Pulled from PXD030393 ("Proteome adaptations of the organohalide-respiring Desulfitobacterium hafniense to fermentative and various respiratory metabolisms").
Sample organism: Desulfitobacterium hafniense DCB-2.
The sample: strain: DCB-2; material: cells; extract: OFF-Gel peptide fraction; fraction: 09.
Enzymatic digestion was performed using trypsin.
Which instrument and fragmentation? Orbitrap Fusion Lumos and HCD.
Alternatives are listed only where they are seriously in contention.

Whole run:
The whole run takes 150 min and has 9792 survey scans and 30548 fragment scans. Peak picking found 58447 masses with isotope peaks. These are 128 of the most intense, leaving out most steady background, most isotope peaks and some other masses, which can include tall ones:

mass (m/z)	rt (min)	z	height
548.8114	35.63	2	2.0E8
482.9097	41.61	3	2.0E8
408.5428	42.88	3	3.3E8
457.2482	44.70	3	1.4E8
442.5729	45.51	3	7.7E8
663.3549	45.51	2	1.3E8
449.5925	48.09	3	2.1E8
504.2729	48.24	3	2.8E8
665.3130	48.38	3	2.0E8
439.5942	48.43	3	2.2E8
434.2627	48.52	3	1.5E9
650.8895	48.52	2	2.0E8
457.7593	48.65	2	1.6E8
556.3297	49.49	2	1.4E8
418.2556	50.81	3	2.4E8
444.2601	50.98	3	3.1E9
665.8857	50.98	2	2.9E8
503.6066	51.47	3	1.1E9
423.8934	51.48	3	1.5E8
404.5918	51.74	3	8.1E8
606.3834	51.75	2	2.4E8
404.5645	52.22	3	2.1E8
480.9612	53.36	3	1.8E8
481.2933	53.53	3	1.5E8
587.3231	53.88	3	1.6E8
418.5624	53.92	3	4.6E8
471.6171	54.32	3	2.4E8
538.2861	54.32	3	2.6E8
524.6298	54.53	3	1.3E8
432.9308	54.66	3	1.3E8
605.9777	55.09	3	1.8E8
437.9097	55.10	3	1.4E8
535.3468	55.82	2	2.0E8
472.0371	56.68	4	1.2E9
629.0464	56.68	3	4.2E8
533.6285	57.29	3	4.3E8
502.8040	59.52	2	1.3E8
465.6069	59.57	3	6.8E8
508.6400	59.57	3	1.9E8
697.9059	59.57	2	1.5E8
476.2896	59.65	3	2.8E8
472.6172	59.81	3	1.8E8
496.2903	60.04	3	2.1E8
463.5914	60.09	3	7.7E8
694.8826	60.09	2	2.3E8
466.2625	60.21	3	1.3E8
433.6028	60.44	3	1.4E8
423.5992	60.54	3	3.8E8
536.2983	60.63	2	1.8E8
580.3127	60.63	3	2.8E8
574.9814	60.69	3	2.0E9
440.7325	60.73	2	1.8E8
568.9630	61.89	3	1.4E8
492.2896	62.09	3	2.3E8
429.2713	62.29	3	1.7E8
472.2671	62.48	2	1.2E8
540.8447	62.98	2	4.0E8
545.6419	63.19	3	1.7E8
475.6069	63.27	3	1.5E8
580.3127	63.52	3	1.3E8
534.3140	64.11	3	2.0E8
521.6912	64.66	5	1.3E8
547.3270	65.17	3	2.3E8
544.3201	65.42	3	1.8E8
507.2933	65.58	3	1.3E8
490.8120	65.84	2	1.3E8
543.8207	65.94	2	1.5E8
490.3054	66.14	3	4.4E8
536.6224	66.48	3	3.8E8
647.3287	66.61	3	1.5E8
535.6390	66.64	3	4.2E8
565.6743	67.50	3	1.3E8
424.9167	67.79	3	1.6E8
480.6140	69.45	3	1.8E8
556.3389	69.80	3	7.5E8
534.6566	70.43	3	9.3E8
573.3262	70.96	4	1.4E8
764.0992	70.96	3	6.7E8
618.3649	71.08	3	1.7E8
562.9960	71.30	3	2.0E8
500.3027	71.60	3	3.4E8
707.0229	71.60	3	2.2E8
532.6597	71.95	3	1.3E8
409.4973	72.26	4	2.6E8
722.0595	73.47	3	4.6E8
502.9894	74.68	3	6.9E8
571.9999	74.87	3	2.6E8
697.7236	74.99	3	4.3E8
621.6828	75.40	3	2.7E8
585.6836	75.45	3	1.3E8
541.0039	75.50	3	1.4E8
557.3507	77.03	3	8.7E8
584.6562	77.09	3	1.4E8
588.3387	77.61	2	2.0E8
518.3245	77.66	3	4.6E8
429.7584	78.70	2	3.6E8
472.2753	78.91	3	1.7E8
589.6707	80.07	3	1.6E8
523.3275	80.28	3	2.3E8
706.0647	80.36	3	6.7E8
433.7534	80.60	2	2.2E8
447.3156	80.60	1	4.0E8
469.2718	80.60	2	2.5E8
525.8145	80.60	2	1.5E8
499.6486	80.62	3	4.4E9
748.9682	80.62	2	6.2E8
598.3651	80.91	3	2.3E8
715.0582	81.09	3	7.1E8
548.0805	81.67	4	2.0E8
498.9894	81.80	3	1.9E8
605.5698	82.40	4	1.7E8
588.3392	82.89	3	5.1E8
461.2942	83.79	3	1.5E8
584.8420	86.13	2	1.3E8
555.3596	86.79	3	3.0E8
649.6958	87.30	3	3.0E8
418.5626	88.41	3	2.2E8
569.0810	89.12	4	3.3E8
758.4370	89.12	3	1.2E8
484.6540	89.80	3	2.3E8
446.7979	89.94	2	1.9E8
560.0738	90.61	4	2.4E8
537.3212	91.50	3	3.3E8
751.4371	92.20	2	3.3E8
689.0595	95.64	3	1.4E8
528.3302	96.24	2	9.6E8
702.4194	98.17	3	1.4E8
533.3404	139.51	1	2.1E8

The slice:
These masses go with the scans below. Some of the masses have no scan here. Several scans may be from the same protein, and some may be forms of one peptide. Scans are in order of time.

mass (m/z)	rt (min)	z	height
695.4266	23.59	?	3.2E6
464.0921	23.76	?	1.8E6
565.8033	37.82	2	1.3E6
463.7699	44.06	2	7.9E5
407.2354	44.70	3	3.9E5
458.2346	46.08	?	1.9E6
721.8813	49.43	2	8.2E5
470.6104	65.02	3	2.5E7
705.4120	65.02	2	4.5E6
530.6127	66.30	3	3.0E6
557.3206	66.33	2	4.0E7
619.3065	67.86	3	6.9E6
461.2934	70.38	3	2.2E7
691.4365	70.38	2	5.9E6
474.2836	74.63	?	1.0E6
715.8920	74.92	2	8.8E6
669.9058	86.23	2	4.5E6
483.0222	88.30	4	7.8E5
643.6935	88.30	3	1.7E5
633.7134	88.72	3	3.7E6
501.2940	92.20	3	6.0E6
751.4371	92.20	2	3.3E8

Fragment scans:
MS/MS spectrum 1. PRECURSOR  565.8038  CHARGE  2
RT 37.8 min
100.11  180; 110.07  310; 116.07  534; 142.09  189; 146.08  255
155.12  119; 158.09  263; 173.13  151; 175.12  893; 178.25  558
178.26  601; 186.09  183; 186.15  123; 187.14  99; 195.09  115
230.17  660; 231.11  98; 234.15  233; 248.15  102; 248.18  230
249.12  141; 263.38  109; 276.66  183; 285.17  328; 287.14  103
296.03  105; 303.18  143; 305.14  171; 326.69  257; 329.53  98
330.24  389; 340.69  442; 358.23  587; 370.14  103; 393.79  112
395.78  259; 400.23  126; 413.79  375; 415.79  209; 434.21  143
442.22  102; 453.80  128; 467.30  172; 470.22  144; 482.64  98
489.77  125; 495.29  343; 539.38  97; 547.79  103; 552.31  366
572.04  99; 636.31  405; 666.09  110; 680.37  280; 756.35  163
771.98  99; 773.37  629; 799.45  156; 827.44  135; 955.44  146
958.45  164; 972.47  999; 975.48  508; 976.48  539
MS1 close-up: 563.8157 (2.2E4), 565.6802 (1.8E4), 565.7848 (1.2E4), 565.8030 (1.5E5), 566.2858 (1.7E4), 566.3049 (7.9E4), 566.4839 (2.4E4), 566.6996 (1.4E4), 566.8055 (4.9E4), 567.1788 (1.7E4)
Candidate sequences:
1. (tmt)-QHGQFER [98%]
From: Transport system permease protein (Dhaf_3251, B8G1L7)
Ion assignments: imm. H (110.07), y(1)-NH3 (158.09), y(1) (175.12), intact tag (230.17), y(2)-NH3 (287.14), a(1) (330.24), b(4)²⁺ (340.69), b(1) (358.23), y(3)-NH3 (434.21), a(2) (467.30), int. HGQF (470.22), b(2) (495.29), b(3) (552.31), y(5) (636.31), b(4) (680.37), y(6)-NH3 (756.35), y(6) (773.37), a(5) (799.45), b(5) (827.44)

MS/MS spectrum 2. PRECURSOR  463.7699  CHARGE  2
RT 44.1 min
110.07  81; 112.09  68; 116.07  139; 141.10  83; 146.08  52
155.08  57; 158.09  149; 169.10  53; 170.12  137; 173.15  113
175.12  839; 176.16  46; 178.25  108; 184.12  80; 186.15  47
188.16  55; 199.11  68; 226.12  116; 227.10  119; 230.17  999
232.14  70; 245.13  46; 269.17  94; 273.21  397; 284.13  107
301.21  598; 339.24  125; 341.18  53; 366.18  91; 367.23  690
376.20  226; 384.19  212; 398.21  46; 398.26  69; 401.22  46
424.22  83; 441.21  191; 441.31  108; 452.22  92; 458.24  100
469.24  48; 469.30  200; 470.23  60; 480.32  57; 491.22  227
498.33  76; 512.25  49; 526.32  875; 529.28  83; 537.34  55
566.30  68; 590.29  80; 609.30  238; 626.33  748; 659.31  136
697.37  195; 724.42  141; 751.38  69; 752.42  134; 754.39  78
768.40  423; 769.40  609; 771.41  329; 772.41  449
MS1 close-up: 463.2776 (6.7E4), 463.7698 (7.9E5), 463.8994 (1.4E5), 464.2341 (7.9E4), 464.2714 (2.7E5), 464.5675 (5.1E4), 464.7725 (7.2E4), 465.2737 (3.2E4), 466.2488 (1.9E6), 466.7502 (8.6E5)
Candidate sequences:
1. (tmt)-APAGPER [98%]
From: 4-phytase (Dhaf_0453, B8G1Z7)
Ion assignments: imm. R-NH3 (112.09), int. PA-CO (141.10), int. GP (155.08), y(1)-NH3 (158.09), int. PA (169.10), y(1) (175.12), int. PE-CO (199.11), int. PAG (226.12), int. PE (227.10), intact tag (230.17), a(1) (273.21), int. GPE (284.13), b(1) (301.21), y(3)-NH3 (384.19), b(2) (398.26), y(3) (401.22), y(4)-NH3 (441.21), a(3) (441.31), int. PAGPE (452.22), y(4) (458.24), b(3) (469.30), a(4) (498.33), y(5)-NH3 (512.25), b(4) (526.32), y(5) (529.28), y(6)-NH3 (609.30), y(6) (626.33), a(6) (724.42), b(6) (752.42)

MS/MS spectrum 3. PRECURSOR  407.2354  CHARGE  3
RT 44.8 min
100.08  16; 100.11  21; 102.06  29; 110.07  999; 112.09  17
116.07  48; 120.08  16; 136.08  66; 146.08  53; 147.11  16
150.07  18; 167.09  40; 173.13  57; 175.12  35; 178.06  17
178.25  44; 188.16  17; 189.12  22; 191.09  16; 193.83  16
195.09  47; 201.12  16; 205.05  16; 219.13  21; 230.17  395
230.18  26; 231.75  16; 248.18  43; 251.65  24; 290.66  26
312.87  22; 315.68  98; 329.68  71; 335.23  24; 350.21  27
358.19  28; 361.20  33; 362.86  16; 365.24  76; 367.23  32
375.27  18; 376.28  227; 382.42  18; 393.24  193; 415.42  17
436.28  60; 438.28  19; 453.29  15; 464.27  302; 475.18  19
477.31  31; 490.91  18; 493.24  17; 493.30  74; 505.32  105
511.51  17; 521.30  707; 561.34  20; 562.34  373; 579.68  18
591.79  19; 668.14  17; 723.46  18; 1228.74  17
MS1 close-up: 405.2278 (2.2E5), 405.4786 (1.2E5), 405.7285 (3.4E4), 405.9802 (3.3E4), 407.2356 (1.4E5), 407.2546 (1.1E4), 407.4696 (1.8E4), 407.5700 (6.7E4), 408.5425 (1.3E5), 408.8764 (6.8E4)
Candidate sequences:
1. (tmt)-YAGHGEK(tmt) [99%]
From: 3-oxoacyl-[acyl-carrier-protein] reductase (Dhaf_3817, B8FRS3)
Ion assignments: imm. E (102.06), imm. H (110.07), imm. Y (136.08), int. GH-CO (167.09), int. GH (195.09), intact tag (230.17), b(4)²⁺ (329.68), y(4)²⁺ (350.21), b(5)²⁺ (358.19), a(1) (365.24), y(1) (376.28), b(1) (393.24), a(2) (436.28), b(2) (464.27), a(3) (493.30), y(2) (505.32), b(3) (521.30), y(3) (562.34)

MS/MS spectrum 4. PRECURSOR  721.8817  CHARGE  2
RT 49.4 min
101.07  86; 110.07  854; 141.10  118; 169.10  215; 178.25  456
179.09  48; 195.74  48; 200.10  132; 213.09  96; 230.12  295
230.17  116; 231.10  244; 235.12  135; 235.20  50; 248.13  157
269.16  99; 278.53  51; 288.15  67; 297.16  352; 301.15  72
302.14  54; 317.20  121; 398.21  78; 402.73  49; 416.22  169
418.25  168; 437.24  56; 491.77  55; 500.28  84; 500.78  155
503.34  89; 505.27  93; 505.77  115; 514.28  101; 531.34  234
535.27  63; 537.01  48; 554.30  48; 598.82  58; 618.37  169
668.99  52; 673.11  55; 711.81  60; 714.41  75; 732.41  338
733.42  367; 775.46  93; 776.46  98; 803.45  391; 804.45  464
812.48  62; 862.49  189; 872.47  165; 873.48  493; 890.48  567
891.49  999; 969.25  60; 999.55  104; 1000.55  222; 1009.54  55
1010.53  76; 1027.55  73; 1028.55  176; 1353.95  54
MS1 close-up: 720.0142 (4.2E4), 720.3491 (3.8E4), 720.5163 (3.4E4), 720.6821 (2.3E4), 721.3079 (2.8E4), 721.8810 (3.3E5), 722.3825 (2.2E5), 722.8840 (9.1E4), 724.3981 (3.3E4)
Candidate sequences:
1. (tmt)-STISNASHPAQT [99%]
From: Aminotransferase class I and II (Dhaf_2948, B8FYP8)
Ion assignments: imm. Q (101.07), imm. H (110.07), int. PA-CO (141.10), int. PA (169.10), int. AQ (200.10), y(2)-H2O (230.12), intact tag (230.17), y(2)-NH3 (231.10), int. HP (235.12), y(2) (248.13), int. PAQ (297.16), y(3)-H2O (301.15), y(3)-NH3 (302.14), b(1) (317.20), y(4)-H2O (398.21), y(4) (416.22), b(2) (418.25), a(3) (503.34), b(8)-H2O²⁺ (505.27), b(8)-H2O²⁺ 13C (505.77), b(8)²⁺ (514.28), b(3) (531.34), y(5)-H2O (535.27), b(4) (618.37), b(5)-H2O (714.41), b(5) (732.41), a(6) (775.46), b(6) (803.45), a(7) (862.49), b(7)-H2O (872.47), b(7) (890.48), a(8) (999.55), b(8)-H2O (1009.54), b(8) (1027.55)

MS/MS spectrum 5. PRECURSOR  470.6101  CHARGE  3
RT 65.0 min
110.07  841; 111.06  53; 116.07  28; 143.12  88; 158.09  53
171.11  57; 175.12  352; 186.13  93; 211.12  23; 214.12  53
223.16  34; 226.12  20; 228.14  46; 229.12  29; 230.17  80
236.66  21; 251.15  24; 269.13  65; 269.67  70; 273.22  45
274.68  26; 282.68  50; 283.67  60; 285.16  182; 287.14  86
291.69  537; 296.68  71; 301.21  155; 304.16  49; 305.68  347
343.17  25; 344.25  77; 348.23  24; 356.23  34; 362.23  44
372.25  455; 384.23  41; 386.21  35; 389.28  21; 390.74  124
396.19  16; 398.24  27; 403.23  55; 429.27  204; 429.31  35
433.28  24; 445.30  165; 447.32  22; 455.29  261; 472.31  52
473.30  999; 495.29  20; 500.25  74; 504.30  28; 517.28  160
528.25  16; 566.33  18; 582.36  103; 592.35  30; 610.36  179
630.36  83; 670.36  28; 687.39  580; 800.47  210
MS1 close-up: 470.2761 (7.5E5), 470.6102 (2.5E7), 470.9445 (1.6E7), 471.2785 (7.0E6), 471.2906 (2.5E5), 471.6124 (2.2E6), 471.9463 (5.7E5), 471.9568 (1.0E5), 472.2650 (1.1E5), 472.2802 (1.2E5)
Candidate sequences:
1. (tmt)-AATHLGINVER [99%]
From: Transport system permease protein (Dhaf_3251, B8G1L7)
Ion assignments: imm. H (110.07), int. LG-CO (143.12), y(1)-NH3 (158.09), int. LG (171.11), y(1) (175.12), int. NV-CO (186.13), int. NV (214.12), int. HL-CO (223.16), int. IN (228.14), int. VE (229.12), intact tag (230.17), int. HL (251.15), a(1) (273.22), int. GIN (285.16), y(2)-NH3 (287.14), b(4)-H2O²⁺ (296.68), b(1) (301.21), y(2) (304.16), b(4)²⁺ (305.68), int. NVE (343.17), a(2) (344.25), b(5)²⁺ (362.23), b(2) (372.25), int. GINV (384.23), y(3)-NH3 (386.21), b(6)²⁺ (390.74), int. LGIN (398.24), y(3) (403.23), a(3) (445.30), b(3)-H2O (455.29), b(3) (473.30), b(8)-H2O²⁺ (495.29), y(4)-NH3 (500.25), b(8)²⁺ (504.30), y(4) (517.28), a(4) (582.36), b(4)-H2O (592.35), b(4) (610.36), y(5) (630.36), y(6)-NH3 (670.36), y(6) (687.39), y(7) (800.47)

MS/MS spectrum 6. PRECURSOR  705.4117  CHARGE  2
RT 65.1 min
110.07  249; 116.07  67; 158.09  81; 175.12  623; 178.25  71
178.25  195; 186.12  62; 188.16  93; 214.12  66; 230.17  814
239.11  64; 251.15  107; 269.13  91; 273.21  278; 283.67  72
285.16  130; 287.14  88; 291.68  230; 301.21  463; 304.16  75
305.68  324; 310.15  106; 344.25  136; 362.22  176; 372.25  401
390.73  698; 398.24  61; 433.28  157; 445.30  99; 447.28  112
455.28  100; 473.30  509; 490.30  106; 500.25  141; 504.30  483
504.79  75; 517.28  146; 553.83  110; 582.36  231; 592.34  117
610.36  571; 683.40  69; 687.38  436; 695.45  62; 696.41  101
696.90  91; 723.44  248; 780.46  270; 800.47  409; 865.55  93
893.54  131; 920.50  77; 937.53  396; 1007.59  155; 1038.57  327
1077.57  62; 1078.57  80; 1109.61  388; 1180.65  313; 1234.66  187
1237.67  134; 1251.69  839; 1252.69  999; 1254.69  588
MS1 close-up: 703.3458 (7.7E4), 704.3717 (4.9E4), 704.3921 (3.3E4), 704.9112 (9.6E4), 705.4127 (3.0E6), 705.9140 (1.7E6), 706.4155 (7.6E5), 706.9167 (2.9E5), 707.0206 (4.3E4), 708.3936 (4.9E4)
Same neutral mass as scan 5, in a different charge state and at about the same time. Recurring here: scan 5's b(5)²⁺, b(6)²⁺, b(8)²⁺, y(1), y(2), y(4), y(6) and y(7).
Candidate sequences:
1. (tmt)-AATHLGINVER [99%]
From: Transport system permease protein (Dhaf_3251, B8G1L7)
Ion assignments: imm. H (110.07), y(1)-NH3 (158.09), y(1) (175.12), int. NV-CO (186.12), int. NV (214.12), intact tag (230.17), int. TH (239.11), int. HL (251.15), a(1) (273.21), int. GIN (285.16), y(2)-NH3 (287.14), b(1) (301.21), y(2) (304.16), int. ATH (310.15), a(2) (344.25), b(5)²⁺ (362.22), b(2) (372.25), b(6)²⁺ (390.73), int. LGIN (398.24), a(3) (445.30), b(7)²⁺ (447.28), b(3)-H2O (455.28), b(3) (473.30), y(4)-NH3 (500.25), b(8)²⁺ (504.30), y(4) (517.28), b(9)²⁺ (553.83), a(4) (582.36), b(4)-H2O (592.34), b(4) (610.36), y(6) (687.38), a(5) (695.45), parent-H2O²⁺ (696.41), parent-NH3²⁺ (696.90), b(5) (723.44), b(6) (780.46), y(7) (800.47), a(7) (865.55), b(7) (893.54), y(8)-NH3 (920.50), y(8) (937.53), b(8) (1007.59), y(9) (1038.57), y(10) (1109.61)

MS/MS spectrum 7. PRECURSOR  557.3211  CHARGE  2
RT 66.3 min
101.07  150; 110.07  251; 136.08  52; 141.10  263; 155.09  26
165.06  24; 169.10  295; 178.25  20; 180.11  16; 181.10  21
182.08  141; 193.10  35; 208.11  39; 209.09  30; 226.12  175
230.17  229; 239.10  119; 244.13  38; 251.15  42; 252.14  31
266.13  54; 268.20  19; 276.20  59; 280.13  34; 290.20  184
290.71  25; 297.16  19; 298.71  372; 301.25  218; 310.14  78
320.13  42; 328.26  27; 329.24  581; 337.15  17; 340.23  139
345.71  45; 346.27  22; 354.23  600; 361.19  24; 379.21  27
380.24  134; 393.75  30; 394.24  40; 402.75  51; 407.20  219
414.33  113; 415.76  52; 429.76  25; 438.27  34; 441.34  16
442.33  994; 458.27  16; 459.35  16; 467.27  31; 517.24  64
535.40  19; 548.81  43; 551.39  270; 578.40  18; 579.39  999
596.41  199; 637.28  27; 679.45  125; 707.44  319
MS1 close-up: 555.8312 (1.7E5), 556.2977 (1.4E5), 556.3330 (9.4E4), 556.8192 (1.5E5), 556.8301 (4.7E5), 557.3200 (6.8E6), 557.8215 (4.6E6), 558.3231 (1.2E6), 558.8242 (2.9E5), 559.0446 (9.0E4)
Candidate sequences:
1. (tmt)-VIHQPAGY [99%]
From: Xanthine dehydrogenase (Dhaf_3138, B8G0A0)
Ion assignments: imm. Q (101.07), imm. H (110.07), imm. Y (136.08), int. PA-CO (141.10), int. PA (169.10), y(1) (182.08), int. QP (226.12), intact tag (230.17), y(2) (239.10), int. IH (251.15), int. HQ (266.13), int. QPA (297.16), a(1) (301.25), y(3) (310.14), b(1) (329.24), b(4)-NH3²⁺ (345.71), b(4)²⁺ (354.23), int. IHQ (379.21), b(5)-H2O²⁺ (393.75), b(5)-NH3²⁺ (394.24), b(5)²⁺ (402.75), y(4) (407.20), a(2) (414.33), b(6)-NH3²⁺ (429.76), b(6)²⁺ (438.27), b(2) (442.33), b(7)-NH3²⁺ (458.27), parent-NH3²⁺ (548.81), a(3) (551.39), b(3) (579.39), a(4) (679.45), b(4) (707.44)

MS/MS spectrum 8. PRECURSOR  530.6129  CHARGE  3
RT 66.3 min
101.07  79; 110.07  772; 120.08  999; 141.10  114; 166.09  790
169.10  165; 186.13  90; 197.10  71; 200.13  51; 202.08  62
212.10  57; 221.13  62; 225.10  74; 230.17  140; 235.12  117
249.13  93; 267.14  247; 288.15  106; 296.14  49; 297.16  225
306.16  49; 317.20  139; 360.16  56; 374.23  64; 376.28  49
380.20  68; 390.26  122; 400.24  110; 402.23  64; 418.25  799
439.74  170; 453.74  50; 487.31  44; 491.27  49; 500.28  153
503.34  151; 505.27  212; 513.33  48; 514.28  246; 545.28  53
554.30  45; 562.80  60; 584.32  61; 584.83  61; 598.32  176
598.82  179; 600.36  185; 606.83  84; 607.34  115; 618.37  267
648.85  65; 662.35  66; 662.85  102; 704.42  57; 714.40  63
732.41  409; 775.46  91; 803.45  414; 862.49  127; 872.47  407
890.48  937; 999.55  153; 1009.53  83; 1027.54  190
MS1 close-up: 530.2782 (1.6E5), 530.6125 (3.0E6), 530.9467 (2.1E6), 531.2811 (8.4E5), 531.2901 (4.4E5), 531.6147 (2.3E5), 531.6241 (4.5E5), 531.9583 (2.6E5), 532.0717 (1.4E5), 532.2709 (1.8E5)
Relative to scan 4, the neutral mass is about 147.07 Da heavier. Shared peaks include scan 4's b(1), b(2), b(4), b(5), b(6), b(7), b(8) and b(8)²⁺.
Candidate sequences:
1. (tmt)-STISNASHPAQTF [99%]
From: Aminotransferase class I and II (Dhaf_2948, B8FYP8)
Ion assignments: imm. Q (101.07), imm. H (110.07), imm. F (120.08), int. PA-CO (141.10), y(1) (166.09), int. PA (169.10), int. SH-CO (197.10), int. SN (202.08), int. SH (225.10), intact tag (230.17), int. HP (235.12), y(2)-H2O (249.13), y(2) (267.14), int. ASH (296.14), int. PAQ (297.16), int. HPA (306.16), b(1) (317.20), a(2) (390.26), b(2)-H2O (400.24), b(2) (418.25), a(3) (503.34), b(8)-H2O²⁺ (505.27), b(3)-H2O (513.33), b(8)²⁺ (514.28), y(5)-H2O (545.28), b(9)²⁺ (562.80), b(10)²⁺ (598.32), b(10)²⁺ 13C (598.82), b(4)-H2O (600.36), b(4) (618.37), b(11)²⁺ (662.35), b(11)²⁺ 13C (662.85), a(5) (704.42), b(5)-H2O (714.40), b(5) (732.41), a(6) (775.46), b(6) (803.45), a(7) (862.49), b(7)-H2O (872.47), b(7) (890.48), a(8) (999.55), b(8)-H2O (1009.53), b(8) (1027.54)

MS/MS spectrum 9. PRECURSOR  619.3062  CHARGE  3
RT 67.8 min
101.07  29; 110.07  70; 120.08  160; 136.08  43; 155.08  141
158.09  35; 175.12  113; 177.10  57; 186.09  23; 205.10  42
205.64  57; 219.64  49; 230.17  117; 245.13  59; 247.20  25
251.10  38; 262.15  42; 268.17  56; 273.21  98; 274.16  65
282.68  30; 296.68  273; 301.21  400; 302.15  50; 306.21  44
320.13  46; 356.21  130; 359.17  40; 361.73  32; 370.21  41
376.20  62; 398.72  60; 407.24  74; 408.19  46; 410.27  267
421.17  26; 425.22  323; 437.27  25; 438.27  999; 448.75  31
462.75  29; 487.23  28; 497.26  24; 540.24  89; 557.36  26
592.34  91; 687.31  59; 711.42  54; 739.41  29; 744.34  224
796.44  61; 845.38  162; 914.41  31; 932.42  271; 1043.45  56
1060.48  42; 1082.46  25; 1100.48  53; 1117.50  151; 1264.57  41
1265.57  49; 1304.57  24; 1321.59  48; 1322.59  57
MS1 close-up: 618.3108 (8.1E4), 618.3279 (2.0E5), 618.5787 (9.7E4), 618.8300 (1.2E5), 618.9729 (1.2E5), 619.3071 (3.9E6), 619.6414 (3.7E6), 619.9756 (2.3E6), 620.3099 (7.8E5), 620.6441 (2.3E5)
Candidate sequences:
1. (tmt)-AHPGFGQSTGFDYSR [99%]
From: Cystathionine gamma-synthase (Dhaf_1383, B8G2C1)
Ion assignments: imm. Q (101.07), imm. H (110.07), imm. F (120.08), imm. Y (136.08), int. PG (155.08), y(1)-NH3 (158.09), y(1) (175.12), int. GF-CO (177.10), int. GQ (186.09), int. GF (205.10), b(2)²⁺ (219.64), intact tag (230.17), y(2)-NH3 (245.13), int. YS (251.10), y(2) (262.15), b(3)²⁺ (268.17), a(1) (273.21), b(4)²⁺ (296.68), b(1) (301.21), int. PGF (302.15), int. GFD (320.13), int. PGFG (359.17), b(5)²⁺ (370.21), b(6)²⁺ (398.72), y(3)-NH3 (408.19), a(2) (410.27), int. TGFD (421.17), y(3) (425.22), b(2) (438.27), b(7)²⁺ (462.75), int. PGFGQ (487.23), b(8)-H2O²⁺ (497.26), y(4) (540.24), b(4) (592.34), y(5) (687.31), a(5) (711.42), b(5) (739.41), y(6) (744.34), b(6) (796.44), y(7) (845.38), y(8)-H2O (914.41), y(8) (932.42), y(9)-NH3 (1043.45), y(9) (1060.48), y(10)-NH3 (1100.48), y(10) (1117.50), y(11) (1264.57), y(11) 13C (1265.57), y(12)-NH3 (1304.57), y(12) (1321.59), y(12) 13C (1322.59)

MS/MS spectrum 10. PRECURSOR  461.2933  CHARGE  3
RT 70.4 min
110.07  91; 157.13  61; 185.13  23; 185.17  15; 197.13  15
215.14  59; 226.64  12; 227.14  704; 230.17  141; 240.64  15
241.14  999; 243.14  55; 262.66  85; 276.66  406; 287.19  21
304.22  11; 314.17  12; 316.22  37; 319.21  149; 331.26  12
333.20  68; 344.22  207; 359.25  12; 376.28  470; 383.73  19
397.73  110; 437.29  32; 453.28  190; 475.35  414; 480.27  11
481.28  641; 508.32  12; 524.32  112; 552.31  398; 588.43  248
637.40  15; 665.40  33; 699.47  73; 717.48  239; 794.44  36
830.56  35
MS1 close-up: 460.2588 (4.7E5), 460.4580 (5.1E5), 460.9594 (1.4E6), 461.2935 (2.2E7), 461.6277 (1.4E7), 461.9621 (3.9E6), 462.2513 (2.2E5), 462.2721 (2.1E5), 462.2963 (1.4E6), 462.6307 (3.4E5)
Candidate sequences:
1. (tmt)-GGHAIELVK(tmt) [99%]
From: Glutamate racemase (murI, B8FVK7)
Ion assignments: imm. H (110.07), int. AI-CO (157.13), int. AI (185.13), int. IE-CO (215.14), intact tag (230.17), b(3)²⁺ (241.14), int. IE (243.14), b(4)²⁺ (276.66), b(1) (287.19), int. AIE (314.17), a(2) (316.22), b(5)²⁺ (333.20), b(2) (344.22), y(1)-NH3 (359.25), y(1) (376.28), b(6)²⁺ (397.73), a(3) (453.28), y(2) (475.35), b(3) (481.28), a(4) (524.32), b(4) (552.31), y(3) (588.43), a(5) (637.40), b(5) (665.40), y(4)-H2O (699.47), y(4) (717.48), b(6) (794.44), y(5) (830.56)

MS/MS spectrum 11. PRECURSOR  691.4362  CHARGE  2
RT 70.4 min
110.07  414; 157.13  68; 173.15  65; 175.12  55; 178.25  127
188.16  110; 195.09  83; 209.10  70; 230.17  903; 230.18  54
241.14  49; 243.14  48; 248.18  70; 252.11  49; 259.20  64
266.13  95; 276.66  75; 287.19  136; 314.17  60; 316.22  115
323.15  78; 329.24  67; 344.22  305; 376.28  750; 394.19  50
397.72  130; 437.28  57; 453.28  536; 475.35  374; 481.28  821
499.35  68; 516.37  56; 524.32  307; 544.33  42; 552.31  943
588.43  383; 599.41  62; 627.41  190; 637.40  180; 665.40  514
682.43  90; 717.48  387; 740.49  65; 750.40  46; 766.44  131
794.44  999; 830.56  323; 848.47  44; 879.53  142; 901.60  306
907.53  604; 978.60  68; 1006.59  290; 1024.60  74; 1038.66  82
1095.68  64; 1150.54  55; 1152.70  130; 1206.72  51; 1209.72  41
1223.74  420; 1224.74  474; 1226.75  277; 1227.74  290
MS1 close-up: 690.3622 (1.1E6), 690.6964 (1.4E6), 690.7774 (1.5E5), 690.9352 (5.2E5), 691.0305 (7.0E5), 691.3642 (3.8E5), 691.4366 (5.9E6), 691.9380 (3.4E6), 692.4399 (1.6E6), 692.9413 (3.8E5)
The same neutral mass as scan 10, in a different charge state and at about the same time. Recurring here: that scan's b(5), b(6), b(6)²⁺, y(1), y(2), y(3), y(4) and y(5).
Candidate sequences:
1. (tmt)-GGHAIELVK(tmt) [99%]
From: Glutamate racemase (murI, B8FVK7)
Ion assignments: imm. H (110.07), int. GH (195.09), int. HA (209.10), intact tag (230.17), int. IE (243.14), a(1) (259.20), int. GHA (266.13), b(4)²⁺ (276.66), b(1) (287.19), int. AIE (314.17), a(2) (316.22), b(2) (344.22), y(1) (376.28), b(6)²⁺ (397.72), a(3) (453.28), y(2) (475.35), b(3) (481.28), a(4) (524.32), b(4) (552.31), y(3) (588.43), a(5) (637.40), b(5) (665.40), parent-H2O²⁺ (682.43), y(4) (717.48), a(6) (766.44), b(6) (794.44), y(5) (830.56), a(7) (879.53), y(6) (901.60), b(7) (907.53), a(8) (978.60), b(8) (1006.59), y(7) (1038.66), y(8) (1095.68)

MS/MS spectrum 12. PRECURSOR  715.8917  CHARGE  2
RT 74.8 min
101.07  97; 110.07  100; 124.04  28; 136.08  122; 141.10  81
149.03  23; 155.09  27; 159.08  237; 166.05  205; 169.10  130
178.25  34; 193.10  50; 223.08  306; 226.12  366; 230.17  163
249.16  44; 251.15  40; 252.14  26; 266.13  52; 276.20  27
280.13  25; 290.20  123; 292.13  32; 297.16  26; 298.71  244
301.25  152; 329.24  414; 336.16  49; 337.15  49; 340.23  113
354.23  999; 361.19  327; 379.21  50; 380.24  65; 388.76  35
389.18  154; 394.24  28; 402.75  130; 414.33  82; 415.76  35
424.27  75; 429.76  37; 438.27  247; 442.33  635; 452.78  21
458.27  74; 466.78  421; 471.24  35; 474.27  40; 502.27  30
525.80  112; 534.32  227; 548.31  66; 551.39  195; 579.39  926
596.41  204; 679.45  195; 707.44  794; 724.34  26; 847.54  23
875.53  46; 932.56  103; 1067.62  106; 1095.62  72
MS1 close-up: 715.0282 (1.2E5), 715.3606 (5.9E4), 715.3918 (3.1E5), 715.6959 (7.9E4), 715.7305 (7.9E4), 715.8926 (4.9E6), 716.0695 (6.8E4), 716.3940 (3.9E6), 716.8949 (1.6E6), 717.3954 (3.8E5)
Against scan 7, this peptide measures about 317.14 Da heavier. Shared peaks include that scan's b(1), b(2), b(3), b(4), b(5)²⁺ and b(6)²⁺. Shifted by that mass: that scan's y(4) to 724.34 (y(7) here).
Candidate sequences:
1. (tmt)-VIHQPAGYIGM(ox) [99%]
From: Xanthine dehydrogenase (Dhaf_3138, B8G0A0)
Ion assignments: imm. Q (101.07), imm. H (110.07), imm. Y (136.08), int. PA-CO (141.10), y(2)-CH4SO (159.08), y(1) (166.05), int. PA (169.10), y(2) (223.08), int. QP (226.12), intact tag (230.17), int. IH (251.15), int. HQ (266.13), int. AGY (292.13), int. QPA (297.16), a(1) (301.25), b(1) (329.24), y(3) (336.16), int. IHQ (379.21), int. PAGY (389.18), b(5)-NH3²⁺ (394.24), b(5)²⁺ (402.75), a(2) (414.33), b(6)-NH3²⁺ (429.76), b(6)²⁺ (438.27), b(2) (442.33), b(7)-NH3²⁺ (458.27), b(7)²⁺ (466.78), int. PAGYI (502.27), b(8)²⁺ (548.31), a(3) (551.39), b(3) (579.39), a(4) (679.45), b(4) (707.44), y(7) (724.34), a(6) (847.54), b(6) (875.53), b(7) (932.56), a(8) (1067.62), b(8) (1095.62)

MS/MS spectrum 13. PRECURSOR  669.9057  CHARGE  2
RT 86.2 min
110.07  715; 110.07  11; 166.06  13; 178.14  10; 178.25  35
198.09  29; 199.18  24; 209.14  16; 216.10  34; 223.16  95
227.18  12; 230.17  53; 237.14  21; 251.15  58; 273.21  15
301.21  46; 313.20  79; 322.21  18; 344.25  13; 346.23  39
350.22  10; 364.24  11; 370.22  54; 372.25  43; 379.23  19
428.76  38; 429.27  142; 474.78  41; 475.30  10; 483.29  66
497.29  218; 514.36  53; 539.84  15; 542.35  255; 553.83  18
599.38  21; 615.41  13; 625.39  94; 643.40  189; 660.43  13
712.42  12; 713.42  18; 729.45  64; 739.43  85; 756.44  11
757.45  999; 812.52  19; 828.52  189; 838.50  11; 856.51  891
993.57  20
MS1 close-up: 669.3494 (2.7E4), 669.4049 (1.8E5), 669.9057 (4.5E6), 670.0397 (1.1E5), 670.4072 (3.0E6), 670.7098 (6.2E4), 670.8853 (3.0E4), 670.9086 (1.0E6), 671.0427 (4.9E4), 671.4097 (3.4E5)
Candidate sequences:
1. (tmt)-AAGITNVHIIT [99%]
From: 4-phytase (Dhaf_0453, B8G1Z7)
Ion assignments: imm. H (110.07), int. TN-H2O (198.09), int. II-CO (199.18), int. VH-CO (209.14), int. TN (216.10), int. HI-CO (223.16), int. II (227.18), intact tag (230.17), int. VH (237.14), int. HI (251.15), a(1) (273.21), b(1) (301.21), a(2) (344.25), int. VHI (350.22), int. HII (364.24), b(2) (372.25), b(3) (429.27), y(4) (483.29), b(8)²⁺ (497.29), a(4) (514.36), b(4) (542.35), b(9)²⁺ (553.83), a(5) (615.41), b(5)-H2O (625.39), b(5) (643.40), a(6) (729.45), b(6)-H2O (739.43), b(6) (757.45), a(7) (828.52), b(7)-H2O (838.50), b(7) (856.51), b(8) (993.57)

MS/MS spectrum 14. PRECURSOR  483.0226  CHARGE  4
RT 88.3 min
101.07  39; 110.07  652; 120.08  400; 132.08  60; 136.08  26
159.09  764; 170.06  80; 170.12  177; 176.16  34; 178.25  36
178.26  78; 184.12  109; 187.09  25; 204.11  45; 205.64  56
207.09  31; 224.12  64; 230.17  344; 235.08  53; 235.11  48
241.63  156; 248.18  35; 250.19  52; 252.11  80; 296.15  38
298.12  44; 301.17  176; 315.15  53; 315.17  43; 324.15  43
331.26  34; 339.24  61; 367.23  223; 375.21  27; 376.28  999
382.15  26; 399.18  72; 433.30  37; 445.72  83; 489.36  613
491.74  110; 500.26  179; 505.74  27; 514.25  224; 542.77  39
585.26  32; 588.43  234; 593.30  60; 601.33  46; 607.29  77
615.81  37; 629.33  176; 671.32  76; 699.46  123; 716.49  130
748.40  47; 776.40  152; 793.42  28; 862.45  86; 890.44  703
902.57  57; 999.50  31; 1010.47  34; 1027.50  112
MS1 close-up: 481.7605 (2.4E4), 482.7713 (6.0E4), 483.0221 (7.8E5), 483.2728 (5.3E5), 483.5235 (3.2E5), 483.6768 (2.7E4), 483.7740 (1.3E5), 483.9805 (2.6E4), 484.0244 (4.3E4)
Candidate sequences:
1. (tmt)-HDFFNHWQVIK(tmt) [99%]
From: Signal transduction histidine kinase regulating citrate/malate metabolism (Dhaf_4335, B8FUS0)
Ion assignments: imm. Q (101.07), imm. H (110.07), imm. F (120.08), imm. W (159.09), b(1)²⁺ (184.12), int. NH-CO (224.12), intact tag (230.17), b(2)²⁺ (241.63), int. NH (252.11), int. HW-CO (296.15), int. WQ (315.15), b(3)²⁺ (315.17), int. HW (324.15), a(1) (339.24), b(1) (367.23), y(1) (376.28), int. FNH (399.18), b(5)²⁺ (445.72), y(2) (489.36), b(6)-NH3²⁺ (505.74), b(6)²⁺ (514.25), int. FNHW (585.26), y(3) (588.43), a(3) (601.33), b(7)²⁺ (607.29), b(3) (629.33), b(8)²⁺ (671.32), y(4)-NH3 (699.46), y(4) (716.49), a(4) (748.40), b(4) (776.40), a(5) (862.45), b(5) (890.44), y(5) (902.57), a(6) (999.50), b(6)-NH3 (1010.47), b(6) (1027.50)

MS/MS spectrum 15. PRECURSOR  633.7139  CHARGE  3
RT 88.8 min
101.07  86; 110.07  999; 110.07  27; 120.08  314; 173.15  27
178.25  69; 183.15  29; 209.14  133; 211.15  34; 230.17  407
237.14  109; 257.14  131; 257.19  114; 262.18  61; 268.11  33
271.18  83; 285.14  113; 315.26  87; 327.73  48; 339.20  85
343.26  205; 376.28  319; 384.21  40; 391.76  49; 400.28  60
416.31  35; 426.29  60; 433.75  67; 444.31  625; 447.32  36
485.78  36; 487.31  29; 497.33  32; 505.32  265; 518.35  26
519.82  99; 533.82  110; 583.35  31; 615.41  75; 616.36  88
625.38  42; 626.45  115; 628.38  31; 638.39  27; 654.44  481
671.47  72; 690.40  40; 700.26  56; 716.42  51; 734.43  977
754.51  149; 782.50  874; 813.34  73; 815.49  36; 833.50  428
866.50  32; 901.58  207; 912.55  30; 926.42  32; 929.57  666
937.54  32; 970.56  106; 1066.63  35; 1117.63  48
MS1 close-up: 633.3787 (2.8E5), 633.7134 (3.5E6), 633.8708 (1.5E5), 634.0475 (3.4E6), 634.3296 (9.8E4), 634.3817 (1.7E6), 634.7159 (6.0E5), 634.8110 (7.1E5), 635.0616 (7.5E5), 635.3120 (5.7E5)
Candidate sequences:
1. (tmt)-LTPLQFHVTQEK(tmt) [99%]
From: Multifunctional fusion protein (msrA, B8FW60)
Ion assignments: imm. Q (101.07), imm. H (110.07), imm. F (120.08), int. PL-CO (183.15), int. HV-CO (209.14), int. PL (211.15), intact tag (230.17), int. HV (237.14), int. FH-CO (257.14), int. FH (285.14), a(1) (315.26), int. PLQ (339.20), b(1) (343.26), y(1) (376.28), int. FHV (384.21), a(2) (416.31), b(2)-H2O (426.29), b(2) (444.31), y(6)²⁺ (485.78), y(2)-H2O (487.31), y(2) (505.32), b(7)²⁺ (533.82), b(8)²⁺ (583.35), y(3)-NH3 (616.36), a(4) (626.45), b(4) (654.44), y(4)-H2O (716.42), y(4) (734.43), a(5) (754.51), b(5) (782.50), y(5)-H2O (815.49), y(5) (833.50), a(6) (901.58), b(6)-NH3 (912.55), b(6) (929.57), y(6) (970.56), b(7) (1066.63), y(7) (1117.63)

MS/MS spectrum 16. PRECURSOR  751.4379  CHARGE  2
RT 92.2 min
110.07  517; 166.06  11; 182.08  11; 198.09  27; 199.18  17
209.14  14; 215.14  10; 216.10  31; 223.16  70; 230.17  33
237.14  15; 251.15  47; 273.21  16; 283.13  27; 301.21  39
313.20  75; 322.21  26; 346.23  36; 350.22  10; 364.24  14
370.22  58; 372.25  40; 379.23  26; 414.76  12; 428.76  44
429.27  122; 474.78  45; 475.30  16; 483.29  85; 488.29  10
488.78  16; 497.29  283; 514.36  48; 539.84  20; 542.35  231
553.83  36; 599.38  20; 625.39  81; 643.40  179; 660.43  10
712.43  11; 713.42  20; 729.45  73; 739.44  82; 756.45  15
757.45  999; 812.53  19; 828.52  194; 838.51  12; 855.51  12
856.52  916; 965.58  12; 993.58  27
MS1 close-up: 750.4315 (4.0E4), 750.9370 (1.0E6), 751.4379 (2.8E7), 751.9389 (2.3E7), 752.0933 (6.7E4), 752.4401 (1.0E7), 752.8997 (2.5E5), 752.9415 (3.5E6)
Compared with scan 13, this peptide measures about 163.06 Da heavier. Shared peaks include scan 13's b(3), b(4), b(5), b(6), b(7), b(8), b(8)²⁺ and b(9)²⁺.
Candidate sequences:
1. (tmt)-AAGITNVHIITY [99%]
From: 4-phytase (Dhaf_0453, B8G1Z7)
Ion assignments: imm. H (110.07), y(1) (182.08), int. TN-H2O (198.09), int. VH-CO (209.14), int. IT (215.14), int. TN (216.10), int. HI-CO (223.16), intact tag (230.17), int. VH (237.14), int. HI (251.15), a(1) (273.21), y(2) (283.13), b(1) (301.21), int. VHI (350.22), int. HII (364.24), b(2) (372.25), b(3) (429.27), b(8)-H2O²⁺ (488.29), b(8)-NH3²⁺ (488.78), b(8)²⁺ (497.29), a(4) (514.36), b(4) (542.35), b(9)²⁺ (553.83), b(5)-H2O (625.39), b(5) (643.40), a(6) (729.45), b(6)-H2O (739.44), b(6) (757.45), a(7) (828.52), b(7)-H2O (838.51), b(7) (856.52), a(8) (965.58), b(8) (993.58)

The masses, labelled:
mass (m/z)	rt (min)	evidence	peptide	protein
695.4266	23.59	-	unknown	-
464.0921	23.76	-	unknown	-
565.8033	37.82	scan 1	(tmt)-QHGQFER	Transport system permease protein (B8G1L7)
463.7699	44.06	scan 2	(tmt)-APAGPER	4-phytase (B8G1Z7)
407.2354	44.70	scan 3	(tmt)-YAGHGEK(tmt)	3-oxoacyl-[acyl-carrier-protein] reductase (B8FRS3)
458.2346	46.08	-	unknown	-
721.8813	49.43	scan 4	(tmt)-STISNASHPAQT	Aminotransferase class I and II (B8FYP8)
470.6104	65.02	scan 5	(tmt)-AATHLGINVER	Transport system permease protein (B8G1L7)
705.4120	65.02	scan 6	(tmt)-AATHLGINVER	Transport system permease protein (B8G1L7)
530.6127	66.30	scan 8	(tmt)-STISNASHPAQTF	Aminotransferase class I and II (B8FYP8)
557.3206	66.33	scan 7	(tmt)-VIHQPAGY	Xanthine dehydrogenase (B8G0A0)
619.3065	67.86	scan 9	(tmt)-AHPGFGQSTGFDYSR	Cystathionine gamma-synthase (B8G2C1)
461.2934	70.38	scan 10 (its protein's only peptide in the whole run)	(tmt)-GGHAIELVK(tmt)	murI (rests on one peptide)
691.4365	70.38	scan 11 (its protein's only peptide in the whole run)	(tmt)-GGHAIELVK(tmt)	murI (rests on one peptide)
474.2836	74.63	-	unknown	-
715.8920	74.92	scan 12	(tmt)-VIHQPAGYIGM(ox)	Xanthine dehydrogenase (B8G0A0)
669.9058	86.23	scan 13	(tmt)-AAGITNVHIIT	4-phytase (B8G1Z7)
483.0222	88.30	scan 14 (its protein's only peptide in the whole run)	(tmt)-HDFFNHWQVIK(tmt)	Signal transduction histidine kinase regulating citrate/malate metabolism (B8FUS0) (rests on one peptide)
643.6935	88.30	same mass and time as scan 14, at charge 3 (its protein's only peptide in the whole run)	(tmt)-HDFFNHWQVIK(tmt)	Signal transduction histidine kinase regulating citrate/malate metabolism (B8FUS0) (rests on one peptide)
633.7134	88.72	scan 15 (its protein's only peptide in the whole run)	(tmt)-LTPLQFHVTQEK(tmt)	msrA (rests on one peptide)
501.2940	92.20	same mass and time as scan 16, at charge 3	(tmt)-AAGITNVHIITY	4-phytase (B8G1Z7)
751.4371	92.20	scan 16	(tmt)-AAGITNVHIITY	4-phytase (B8G1Z7)

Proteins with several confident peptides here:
- Scans 1, 5 and 6: 2 peptides of Transport system permease protein (Dhaf_3251, B8G1L7). These scans cover residues 153-159 and 237-247 of its 345 residues.
- Scans 2, 13 and 16: 3 peptides of 4-phytase (Dhaf_0453, B8G1Z7). These scans cover residues 361-372 and 468-474 of its 526 residues.
- Scans 4 and 8: 2 peptides of Aminotransferase class I and II (Dhaf_2948, B8FYP8). These scans cover residues 306-318 of its 429 residues.
- Scans 7 and 12: 2 peptides of Xanthine dehydrogenase (Dhaf_3138, B8G0A0). These scans cover residues 293-303 of its 398 residues.